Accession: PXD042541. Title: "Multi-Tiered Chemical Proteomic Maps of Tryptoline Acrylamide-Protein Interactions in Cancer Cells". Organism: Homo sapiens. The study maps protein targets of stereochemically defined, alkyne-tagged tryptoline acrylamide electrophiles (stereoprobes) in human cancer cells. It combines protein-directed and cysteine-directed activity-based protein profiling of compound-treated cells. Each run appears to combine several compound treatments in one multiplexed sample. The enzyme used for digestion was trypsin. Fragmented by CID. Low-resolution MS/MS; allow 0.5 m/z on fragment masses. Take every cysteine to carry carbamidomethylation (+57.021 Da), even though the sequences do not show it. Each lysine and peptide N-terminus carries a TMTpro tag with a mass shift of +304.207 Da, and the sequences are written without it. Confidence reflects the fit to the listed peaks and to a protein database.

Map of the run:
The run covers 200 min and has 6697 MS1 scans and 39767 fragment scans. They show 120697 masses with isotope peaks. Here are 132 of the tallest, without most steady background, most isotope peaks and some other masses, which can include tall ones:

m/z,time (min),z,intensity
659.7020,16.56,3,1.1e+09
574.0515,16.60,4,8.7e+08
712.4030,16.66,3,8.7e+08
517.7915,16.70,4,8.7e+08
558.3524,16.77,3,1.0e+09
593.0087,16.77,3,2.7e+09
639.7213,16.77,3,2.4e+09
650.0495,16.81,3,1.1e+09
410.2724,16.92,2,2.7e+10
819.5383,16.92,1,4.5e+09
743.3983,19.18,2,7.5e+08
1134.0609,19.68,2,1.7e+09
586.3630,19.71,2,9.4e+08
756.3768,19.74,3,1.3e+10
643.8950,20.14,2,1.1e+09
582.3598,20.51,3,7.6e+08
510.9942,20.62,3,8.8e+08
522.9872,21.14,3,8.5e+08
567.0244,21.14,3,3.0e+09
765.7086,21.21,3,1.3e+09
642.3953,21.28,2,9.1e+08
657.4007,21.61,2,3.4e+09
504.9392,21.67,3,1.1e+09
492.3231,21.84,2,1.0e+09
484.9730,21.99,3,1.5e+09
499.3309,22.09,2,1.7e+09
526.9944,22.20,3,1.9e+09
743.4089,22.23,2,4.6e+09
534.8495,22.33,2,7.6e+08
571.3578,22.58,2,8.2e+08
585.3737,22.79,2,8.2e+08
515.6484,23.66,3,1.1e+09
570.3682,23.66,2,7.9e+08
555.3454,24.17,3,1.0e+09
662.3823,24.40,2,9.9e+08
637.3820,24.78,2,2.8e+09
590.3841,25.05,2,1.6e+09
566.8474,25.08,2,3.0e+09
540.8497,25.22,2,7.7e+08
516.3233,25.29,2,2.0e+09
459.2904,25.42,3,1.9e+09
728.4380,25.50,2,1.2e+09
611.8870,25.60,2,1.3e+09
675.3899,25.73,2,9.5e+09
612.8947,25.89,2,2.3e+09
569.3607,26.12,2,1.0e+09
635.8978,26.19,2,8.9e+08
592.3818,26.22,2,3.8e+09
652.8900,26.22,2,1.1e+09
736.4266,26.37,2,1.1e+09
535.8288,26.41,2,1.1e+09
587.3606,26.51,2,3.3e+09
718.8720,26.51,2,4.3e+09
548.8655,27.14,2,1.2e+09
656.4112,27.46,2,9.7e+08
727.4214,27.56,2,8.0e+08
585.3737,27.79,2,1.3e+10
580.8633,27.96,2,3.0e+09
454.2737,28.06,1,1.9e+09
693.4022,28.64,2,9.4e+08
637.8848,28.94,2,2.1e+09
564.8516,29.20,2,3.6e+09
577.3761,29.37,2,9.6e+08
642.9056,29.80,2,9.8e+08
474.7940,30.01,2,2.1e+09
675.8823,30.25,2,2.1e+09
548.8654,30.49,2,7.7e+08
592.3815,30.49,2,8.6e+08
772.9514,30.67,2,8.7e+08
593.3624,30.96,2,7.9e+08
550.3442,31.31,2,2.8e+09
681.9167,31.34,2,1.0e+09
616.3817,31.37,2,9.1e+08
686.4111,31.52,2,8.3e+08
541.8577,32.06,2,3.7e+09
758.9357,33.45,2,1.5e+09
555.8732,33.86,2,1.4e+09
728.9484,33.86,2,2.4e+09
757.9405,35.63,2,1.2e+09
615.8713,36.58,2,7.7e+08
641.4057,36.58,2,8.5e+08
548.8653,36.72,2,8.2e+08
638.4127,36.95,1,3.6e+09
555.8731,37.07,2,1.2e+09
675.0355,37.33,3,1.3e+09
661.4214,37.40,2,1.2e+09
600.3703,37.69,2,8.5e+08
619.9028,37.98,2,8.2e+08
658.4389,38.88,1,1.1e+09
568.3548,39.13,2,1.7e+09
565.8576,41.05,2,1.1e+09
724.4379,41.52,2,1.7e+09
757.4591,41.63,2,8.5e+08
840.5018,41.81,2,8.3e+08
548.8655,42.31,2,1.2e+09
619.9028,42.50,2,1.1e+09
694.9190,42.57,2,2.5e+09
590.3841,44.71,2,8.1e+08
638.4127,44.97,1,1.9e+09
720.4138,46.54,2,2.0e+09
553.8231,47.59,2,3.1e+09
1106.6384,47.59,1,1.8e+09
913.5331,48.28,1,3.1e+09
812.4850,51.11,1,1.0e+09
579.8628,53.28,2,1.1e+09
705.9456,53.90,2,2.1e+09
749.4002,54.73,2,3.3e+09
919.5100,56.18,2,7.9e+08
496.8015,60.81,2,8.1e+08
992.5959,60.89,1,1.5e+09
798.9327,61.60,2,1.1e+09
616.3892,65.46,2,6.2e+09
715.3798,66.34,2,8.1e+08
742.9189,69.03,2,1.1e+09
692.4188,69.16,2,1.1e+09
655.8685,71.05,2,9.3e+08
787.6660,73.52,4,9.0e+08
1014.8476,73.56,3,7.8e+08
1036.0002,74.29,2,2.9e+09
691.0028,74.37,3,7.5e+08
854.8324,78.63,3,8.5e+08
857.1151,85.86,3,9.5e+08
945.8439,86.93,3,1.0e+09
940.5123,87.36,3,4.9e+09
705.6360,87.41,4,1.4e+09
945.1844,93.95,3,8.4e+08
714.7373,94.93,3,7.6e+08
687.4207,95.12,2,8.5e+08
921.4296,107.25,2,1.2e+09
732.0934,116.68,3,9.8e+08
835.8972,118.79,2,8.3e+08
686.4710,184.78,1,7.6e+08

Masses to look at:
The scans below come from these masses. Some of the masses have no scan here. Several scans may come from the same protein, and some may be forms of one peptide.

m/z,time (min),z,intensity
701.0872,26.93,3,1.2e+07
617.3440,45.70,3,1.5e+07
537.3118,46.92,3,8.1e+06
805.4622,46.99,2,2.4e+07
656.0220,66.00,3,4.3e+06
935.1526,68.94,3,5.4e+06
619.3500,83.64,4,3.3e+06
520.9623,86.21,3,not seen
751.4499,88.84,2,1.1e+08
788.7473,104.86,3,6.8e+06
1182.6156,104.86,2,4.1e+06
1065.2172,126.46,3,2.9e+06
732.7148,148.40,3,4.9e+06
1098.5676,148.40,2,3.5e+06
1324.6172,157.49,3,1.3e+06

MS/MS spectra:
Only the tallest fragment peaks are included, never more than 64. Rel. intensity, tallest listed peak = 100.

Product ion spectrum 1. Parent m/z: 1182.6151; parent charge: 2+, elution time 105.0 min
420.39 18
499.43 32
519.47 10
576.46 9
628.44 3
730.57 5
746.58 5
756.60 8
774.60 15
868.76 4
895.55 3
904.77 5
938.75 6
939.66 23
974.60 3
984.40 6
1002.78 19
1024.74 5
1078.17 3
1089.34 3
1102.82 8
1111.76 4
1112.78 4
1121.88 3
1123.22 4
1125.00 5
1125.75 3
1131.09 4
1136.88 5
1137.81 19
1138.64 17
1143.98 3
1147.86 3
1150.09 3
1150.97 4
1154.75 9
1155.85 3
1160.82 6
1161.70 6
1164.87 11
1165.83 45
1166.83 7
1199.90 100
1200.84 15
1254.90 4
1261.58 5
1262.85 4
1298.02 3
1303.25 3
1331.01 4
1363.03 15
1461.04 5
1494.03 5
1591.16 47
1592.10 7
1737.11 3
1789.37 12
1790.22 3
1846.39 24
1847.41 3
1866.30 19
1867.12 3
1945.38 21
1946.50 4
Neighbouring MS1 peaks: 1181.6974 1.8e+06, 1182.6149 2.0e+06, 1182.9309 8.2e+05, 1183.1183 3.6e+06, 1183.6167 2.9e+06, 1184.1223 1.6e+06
Peak labels: 499.43 (y5); 628.44 (y6); 904.77 (y8); 1102.82 (y10); 1199.90 (y11); 1363.03 (y12); 1494.03 (y13); 1591.16 (y14); 1789.37 (y16); 1846.39 (y17); 1945.38 (y18); 420.39 (b1); 519.47 (b2); 576.46 (b3); 774.60 (b5); 1002.78 (b7); 1165.83 (b8); 1262.85 (b9); 1461.04 (b11); 1737.11 (b13); 1866.30 (b14); 756.60 (b5-18); 1147.86 (b8-18); 746.58 (a5); 1137.81 (a8); 1166.83 (b8 isotope); 1200.84 (y11 isotope); 1592.10 (y14 isotope); 1790.22 (y16 isotope); 1847.41 (y17 isotope); 1867.12 (b14 isotope); 1946.50 (y18 isotope)
Top candidate: DVGPTPMYPPTYLEPGIGR (confidence 99%)
Protein: LIM domain-binding protein 1 (LDB1, Q86U70)

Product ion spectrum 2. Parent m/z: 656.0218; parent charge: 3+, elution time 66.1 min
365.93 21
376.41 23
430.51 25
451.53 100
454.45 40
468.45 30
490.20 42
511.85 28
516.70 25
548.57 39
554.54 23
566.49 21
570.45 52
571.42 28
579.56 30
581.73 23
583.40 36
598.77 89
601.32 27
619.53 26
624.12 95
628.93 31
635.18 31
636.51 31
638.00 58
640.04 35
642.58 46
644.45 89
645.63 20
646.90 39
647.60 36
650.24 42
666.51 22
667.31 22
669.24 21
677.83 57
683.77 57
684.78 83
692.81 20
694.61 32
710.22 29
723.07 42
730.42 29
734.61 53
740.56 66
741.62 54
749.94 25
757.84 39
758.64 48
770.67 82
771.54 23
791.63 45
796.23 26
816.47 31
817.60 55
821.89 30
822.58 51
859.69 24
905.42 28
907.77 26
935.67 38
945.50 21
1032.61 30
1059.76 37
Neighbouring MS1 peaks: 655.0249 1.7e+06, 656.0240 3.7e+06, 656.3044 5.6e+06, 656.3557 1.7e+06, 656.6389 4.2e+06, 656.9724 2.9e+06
Peak labels: 454.45 (y8^2+); 554.54 (y10^2+); 796.23 (y14^2+); 376.41 (b1); 730.42 (b4); 598.77 (b8^2+); 642.58 (b9^2+); 677.83 (b10^2+); 734.61 (b11^2+); 791.63 (b12^2+); 650.24 (precursor-18^3+)
Top candidate: APWAEAEHSALNPLR (confidence 99%)
Protein: Polyprenal reductase (SRD5A3, Q9H8P0)

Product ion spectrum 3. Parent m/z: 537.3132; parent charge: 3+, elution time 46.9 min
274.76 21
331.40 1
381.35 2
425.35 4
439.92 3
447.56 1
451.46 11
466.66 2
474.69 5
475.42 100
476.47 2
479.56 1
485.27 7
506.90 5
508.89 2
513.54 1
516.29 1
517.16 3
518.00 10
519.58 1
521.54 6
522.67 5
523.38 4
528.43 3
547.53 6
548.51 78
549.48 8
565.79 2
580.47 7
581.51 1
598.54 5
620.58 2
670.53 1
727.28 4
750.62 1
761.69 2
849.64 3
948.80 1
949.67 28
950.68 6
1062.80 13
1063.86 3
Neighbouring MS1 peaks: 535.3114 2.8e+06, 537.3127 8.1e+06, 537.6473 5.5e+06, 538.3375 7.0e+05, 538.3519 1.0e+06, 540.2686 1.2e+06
Peak labels: 451.46 (y1); 548.51 (y2); 547.53 (b2); 949.67 (b5); 475.42 (b5^2+); 1062.80 (b6); 580.47 (b7^2+); 549.48 (y2 isotope)
Top candidate: NQLCEIPK (confidence 95%)
Protein: Leucine-rich repeat-containing protein 40 (LRRC40, Q9H9A6)

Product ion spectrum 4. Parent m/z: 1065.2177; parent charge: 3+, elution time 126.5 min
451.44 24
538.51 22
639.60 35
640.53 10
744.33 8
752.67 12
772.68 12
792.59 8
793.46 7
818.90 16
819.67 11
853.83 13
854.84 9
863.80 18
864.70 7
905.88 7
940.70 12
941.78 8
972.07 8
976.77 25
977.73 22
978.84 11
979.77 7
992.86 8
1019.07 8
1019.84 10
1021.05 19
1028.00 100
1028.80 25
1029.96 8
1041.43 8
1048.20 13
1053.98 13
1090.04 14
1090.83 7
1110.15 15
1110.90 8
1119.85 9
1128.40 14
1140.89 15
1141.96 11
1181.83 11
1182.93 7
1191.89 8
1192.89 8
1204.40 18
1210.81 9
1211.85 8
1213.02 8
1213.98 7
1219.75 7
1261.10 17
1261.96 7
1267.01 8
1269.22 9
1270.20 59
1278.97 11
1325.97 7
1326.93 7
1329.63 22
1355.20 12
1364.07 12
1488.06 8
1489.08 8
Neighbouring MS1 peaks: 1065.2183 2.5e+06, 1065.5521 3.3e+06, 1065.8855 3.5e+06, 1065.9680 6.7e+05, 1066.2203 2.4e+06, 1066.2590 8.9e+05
Peak labels: 451.44 (y1); 538.51 (y2); 639.60 (y3); 752.67 (y4); 853.83 (y5); 940.70 (y6); 1140.89 (y8); 992.86 (y16^2+); 976.77 (b6); 1210.81 (b8); 1325.97 (b9); 640.53 (y3 isotope); 854.84 (y5 isotope); 941.78 (y6 isotope); 1141.96 (y8 isotope); 1211.85 (b8 isotope); 1326.93 (b9 isotope)
Top candidate: EDSNILSFDSDGNQNILSSTLTSK (confidence 98%)
Protein: Bridge-like lipid transfer protein family member 3B (BLTP3B, A0JNW5)

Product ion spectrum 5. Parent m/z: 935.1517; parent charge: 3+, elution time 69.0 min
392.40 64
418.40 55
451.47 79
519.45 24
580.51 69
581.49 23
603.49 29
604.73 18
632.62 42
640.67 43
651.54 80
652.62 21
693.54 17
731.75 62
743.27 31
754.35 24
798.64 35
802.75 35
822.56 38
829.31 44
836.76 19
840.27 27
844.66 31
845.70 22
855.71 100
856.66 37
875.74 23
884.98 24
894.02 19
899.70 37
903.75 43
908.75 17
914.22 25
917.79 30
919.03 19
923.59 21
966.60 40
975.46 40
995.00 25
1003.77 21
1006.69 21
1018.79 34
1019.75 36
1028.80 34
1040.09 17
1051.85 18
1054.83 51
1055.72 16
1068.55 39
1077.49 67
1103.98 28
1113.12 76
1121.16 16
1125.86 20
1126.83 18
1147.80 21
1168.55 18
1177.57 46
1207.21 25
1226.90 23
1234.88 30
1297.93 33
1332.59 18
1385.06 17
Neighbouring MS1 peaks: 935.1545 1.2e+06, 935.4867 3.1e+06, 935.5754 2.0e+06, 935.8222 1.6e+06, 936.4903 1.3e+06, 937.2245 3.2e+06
Peak labels: 451.47 (y1); 580.51 (y2); 651.54 (y3); 798.64 (y4); 855.71 (y5); 1018.79 (y6); 1147.80 (y7); 1234.88 (y8); 754.35 (y11^2+); 840.27 (y13^2+); 875.74 (y14^2+); 392.40 (b1); 603.49 (b3); 844.66 (b6); 1054.83 (b8); 1125.86 (b9); 1226.90 (b10); 1297.93 (b11); 829.31 (b15^2+); 975.46 (b17^2+); 1003.77 (b18^2+); 1077.49 (b19^2+); 1177.57 (b21^2+); 640.67 (b11-18^2+); 581.49 (y2 isotope); 652.62 (y3 isotope); 845.70 (b6 isotope); 856.66 (y5 isotope); 1055.72 (b8 isotope); 1126.83 (b9 isotope)
Top candidate: SPNGPSPIATASGQSEYGFAEK (confidence 99%)
Protein: Bridge-like lipid transfer protein family member 3B (BLTP3B, A0JNW5)

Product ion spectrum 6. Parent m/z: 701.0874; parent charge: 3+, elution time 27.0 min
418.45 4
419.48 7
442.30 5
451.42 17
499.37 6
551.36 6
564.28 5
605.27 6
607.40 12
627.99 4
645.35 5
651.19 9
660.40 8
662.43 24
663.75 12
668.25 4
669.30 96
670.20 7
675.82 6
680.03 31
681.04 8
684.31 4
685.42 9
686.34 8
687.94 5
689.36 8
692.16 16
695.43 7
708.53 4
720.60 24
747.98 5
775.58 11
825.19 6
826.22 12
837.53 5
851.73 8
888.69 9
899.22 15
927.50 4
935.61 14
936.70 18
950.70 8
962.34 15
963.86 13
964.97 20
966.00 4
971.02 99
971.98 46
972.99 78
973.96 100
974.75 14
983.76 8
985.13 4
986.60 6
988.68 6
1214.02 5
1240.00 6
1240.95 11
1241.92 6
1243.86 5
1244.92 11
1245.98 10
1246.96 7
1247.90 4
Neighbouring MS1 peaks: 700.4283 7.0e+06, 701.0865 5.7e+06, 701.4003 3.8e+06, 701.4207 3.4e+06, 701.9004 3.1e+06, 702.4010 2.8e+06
Peak labels: 451.42 (y1); 607.40 (y5^2+); 720.60 (y7^2+); 419.48 (b1); 662.43 (b3); 775.58 (b4); 888.69 (b5); 826.22 (b9^2+); 645.35 (b3-17)
Top candidate: NQDLISENKK (confidence 90%)
Protein: Transport and Golgi organization protein 1 homolog (MIA3, Q5JRA6)

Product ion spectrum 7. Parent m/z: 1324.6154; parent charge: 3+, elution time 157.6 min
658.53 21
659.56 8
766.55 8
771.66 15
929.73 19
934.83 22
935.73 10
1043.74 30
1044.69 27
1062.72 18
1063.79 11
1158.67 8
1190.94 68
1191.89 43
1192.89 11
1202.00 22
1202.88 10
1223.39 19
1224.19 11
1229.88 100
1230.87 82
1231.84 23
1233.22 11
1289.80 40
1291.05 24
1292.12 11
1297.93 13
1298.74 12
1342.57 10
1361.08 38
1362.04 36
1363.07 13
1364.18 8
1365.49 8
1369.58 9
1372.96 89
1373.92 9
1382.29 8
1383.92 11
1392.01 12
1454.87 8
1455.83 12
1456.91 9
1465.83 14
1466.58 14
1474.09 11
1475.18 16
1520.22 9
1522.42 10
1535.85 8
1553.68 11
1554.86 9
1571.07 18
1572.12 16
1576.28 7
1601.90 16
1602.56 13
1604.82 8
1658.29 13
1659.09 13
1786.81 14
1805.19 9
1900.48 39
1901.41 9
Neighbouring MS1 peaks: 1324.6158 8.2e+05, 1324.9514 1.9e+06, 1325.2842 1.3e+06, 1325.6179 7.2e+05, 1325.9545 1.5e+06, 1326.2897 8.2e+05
Peak labels: 658.53 (y5); 771.66 (y6); 934.83 (y7); 1062.72 (y8); 1190.94 (y9); 1289.80 (y10); 1361.08 (y11); 1474.09 (y12); 1202.00 (y20^2+); 1522.42 (y25^2+); 766.55 (b4); 929.73 (b5); 1043.74 (b6); 1229.88 (b7); 1571.07 (b10); 1805.19 (b12); 1342.57 (b20^2+); 1392.01 (b21^2+); 1455.83 (b22^2+); 1297.93 (b19-18^2+); 659.56 (y5 isotope); 935.73 (y7 isotope); 1063.79 (y8 isotope); 1191.89 (y9 isotope); 1230.87 (b7 isotope); 1362.04 (y11 isotope); 1572.12 (b10 isotope)
Top candidate: AQDFYNWPDESFDEM(ox)DSTLAVQQYIQQNIR (confidence 90%)
Protein: MOB-like protein phocein (MOB4, Q9Y3A3)

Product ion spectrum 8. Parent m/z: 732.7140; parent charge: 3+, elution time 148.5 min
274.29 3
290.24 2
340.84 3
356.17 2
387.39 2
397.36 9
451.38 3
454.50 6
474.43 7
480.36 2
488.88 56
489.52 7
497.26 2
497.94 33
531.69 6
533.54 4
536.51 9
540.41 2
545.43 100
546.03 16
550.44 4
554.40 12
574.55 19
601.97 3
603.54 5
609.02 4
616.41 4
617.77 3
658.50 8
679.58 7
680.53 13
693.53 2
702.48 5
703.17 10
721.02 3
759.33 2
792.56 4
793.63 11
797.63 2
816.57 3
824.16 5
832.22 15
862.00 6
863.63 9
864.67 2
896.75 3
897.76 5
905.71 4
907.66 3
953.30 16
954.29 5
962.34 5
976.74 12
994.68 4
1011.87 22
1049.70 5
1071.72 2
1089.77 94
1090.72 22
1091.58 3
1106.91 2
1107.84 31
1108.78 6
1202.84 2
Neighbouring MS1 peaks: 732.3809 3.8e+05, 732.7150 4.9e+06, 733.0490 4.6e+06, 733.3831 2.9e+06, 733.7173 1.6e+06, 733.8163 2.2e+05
Peak labels: 274.29 (y2); 387.39 (y3); 474.43 (y4); 603.54 (y5); 863.63 (y7); 545.43 (y9^2+); 1202.84 (y10); 601.97 (y10^2+); 702.48 (y12^2+); 533.54 (b2); 680.53 (b3); 793.63 (b4); 397.36 (b4^2+); 907.66 (b5); 994.68 (b6); 497.94 (b6^2+); 1107.84 (b7); 554.40 (b7^2+); 797.63 (b11^2+); 905.71 (b13^2+); 1011.87 (b15^2+); 536.51 (y9-18^2+); 976.74 (b6-18); 658.50 (b9-18^2+); 953.30 (b14-18^2+); 1089.77 (y9 or b7-18); 864.67 (y7 isotope); 1108.78 (b7 isotope)
Top candidate: NNFLNSLPEEMESLVR (confidence 99%)
Protein: Leucine-rich repeat-containing protein 40 (LRRC40, Q9H9A6)

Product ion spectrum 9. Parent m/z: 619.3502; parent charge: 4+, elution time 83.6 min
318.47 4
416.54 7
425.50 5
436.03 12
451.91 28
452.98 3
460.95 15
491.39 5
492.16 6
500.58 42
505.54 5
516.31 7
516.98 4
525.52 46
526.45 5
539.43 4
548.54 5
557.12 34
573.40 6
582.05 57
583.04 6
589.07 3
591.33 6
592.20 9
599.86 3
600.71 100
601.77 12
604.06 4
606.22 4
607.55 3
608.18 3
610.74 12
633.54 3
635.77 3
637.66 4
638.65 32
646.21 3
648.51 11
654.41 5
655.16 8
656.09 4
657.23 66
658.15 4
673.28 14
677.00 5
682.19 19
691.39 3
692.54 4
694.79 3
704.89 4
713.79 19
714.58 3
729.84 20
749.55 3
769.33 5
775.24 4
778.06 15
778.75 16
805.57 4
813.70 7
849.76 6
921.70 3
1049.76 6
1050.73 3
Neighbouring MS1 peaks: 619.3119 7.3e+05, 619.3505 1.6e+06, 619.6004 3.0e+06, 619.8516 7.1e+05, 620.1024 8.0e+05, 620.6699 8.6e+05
Peak labels: 436.03 (y5^2+); 500.58 (y6^2+); 557.12 (y7^2+); 600.71 (y8^2+); 657.23 (y9^2+); 713.79 (y10^2+); 778.06 (y11^2+); 813.70 (y12^2+); 921.70 (y14^2+); 633.54 (b3); 460.95 (b6^2+); 525.52 (b7^2+); 582.05 (b8^2+); 638.65 (b9^2+); 682.19 (b10^2+); 673.28 (b10-18^2+ or b10-17^2+); 729.84 (b11-18^2+ or b11-17^2+)
Top candidate: SLQDTAELLSLENHPAK (confidence 99%)
Protein: Microtubule-actin cross-linking factor 1, isoforms 1/2/3/4/5 (MACF1, Q9UPN3)

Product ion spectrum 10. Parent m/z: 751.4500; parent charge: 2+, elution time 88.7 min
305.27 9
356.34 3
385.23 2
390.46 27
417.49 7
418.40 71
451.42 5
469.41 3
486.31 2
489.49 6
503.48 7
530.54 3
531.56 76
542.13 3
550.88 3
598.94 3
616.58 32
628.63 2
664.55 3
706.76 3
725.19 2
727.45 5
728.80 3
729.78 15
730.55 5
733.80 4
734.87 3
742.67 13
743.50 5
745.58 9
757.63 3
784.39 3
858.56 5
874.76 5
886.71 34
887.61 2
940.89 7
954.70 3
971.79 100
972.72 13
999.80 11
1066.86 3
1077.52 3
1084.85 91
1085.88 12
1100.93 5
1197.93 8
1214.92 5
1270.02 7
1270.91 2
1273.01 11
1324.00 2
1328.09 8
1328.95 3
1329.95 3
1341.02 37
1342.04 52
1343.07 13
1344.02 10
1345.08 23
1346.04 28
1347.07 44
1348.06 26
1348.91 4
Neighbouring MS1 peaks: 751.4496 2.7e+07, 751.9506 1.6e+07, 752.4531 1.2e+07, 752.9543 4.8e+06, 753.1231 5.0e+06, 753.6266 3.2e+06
Peak labels: 503.48 (y4); 616.58 (y5); 745.58 (y6); 874.76 (y7); 971.79 (y8); 1084.85 (y9); 418.40 (b1); 531.56 (b2); 628.63 (b3); 757.63 (b4); 886.71 (b5); 999.80 (b6); 1100.93 (b7); 1214.92 (b8); 1328.09 (b9); 954.70 (y8-17); 1066.86 (y9-18); 1197.93 (b8-17); 390.46 (a1); 729.78 (a4); 742.67 (precursor-18^2+); 887.61 (b5 isotope); 972.72 (y8 isotope); 1085.88 (y9 isotope); 1328.95 (b9 isotope)
Top candidate: ILPEEITNLR (confidence 99%)
Protein: Leucine-rich repeat-containing protein 40 (LRRC40, Q9H9A6)

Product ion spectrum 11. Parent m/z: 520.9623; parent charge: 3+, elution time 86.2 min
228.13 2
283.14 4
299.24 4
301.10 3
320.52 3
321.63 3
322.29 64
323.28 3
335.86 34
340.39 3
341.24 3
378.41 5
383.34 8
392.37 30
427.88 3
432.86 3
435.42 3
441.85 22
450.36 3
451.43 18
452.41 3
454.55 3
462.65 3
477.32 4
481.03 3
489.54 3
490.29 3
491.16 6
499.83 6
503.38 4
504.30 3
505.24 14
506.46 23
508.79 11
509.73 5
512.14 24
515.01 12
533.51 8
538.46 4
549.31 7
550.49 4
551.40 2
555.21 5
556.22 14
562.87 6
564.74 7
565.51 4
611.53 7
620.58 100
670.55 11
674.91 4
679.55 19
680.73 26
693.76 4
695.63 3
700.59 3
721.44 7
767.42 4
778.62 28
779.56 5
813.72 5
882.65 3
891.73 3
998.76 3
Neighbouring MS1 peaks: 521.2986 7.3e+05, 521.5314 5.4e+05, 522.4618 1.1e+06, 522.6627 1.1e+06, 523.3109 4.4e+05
Peak labels: 322.29 (y2); 679.55 (y5); 340.39 (y5^2+); 778.62 (y6); 891.73 (y7); 515.01 (y8^2+); 670.55 (b3); 335.86 (b3^2+); 392.37 (b4^2+); 882.65 (b5); 441.85 (b5^2+); 620.58 (b8^2+); 779.56 (y6 isotope)
Top candidate: LDHLVEIDFR (confidence 99%)
Protein: Toll-like receptor 7 (TLR7, Q9NYK1)

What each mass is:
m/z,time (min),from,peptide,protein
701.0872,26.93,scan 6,NQDLISENKK,MIA3
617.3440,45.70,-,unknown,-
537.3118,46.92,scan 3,NQLCEIPK,LRRC40
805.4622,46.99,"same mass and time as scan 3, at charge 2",NQLCEIPK,LRRC40
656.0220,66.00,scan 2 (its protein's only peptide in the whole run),APWAEAEHSALNPLR,SRD5A3 (rests on one peptide)
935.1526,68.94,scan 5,SPNGPSPIATASGQSEYGFAEK,BLTP3B
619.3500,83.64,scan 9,SLQDTAELLSLENHPAK,MACF1
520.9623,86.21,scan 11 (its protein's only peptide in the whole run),LDHLVEIDFR,TLR7 (rests on one peptide)
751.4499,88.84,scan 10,ILPEEITNLR,LRRC40
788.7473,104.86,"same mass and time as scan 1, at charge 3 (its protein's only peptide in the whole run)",DVGPTPMYPPTYLEPGIGR,LDB1 (rests on one peptide)
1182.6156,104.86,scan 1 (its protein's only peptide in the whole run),DVGPTPMYPPTYLEPGIGR,LDB1 (rests on one peptide)
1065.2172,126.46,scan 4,EDSNILSFDSDGNQNILSSTLTSK,BLTP3B
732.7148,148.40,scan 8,NNFLNSLPEEMESLVR,LRRC40
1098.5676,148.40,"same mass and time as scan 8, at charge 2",NNFLNSLPEEMESLVR,LRRC40
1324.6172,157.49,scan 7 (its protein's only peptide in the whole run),AQDFYNWPDESFDEM(ox)DSTLAVQQYIQQNIR,MOB4 (rests on one peptide)

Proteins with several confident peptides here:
- Scans 3, 8 and 10: 3 peptides of Leucine-rich repeat-containing protein 40 (LRRC40, Q9H9A6). These scans cover residues 142-151, 435-442 and 481-496 of its 602 residues.
- Scans 4 and 5: 2 peptides of Bridge-like lipid transfer protein family member 3B (BLTP3B, A0JNW5). These scans cover residues 99-120 and 1015-1038 of its 1464 residues.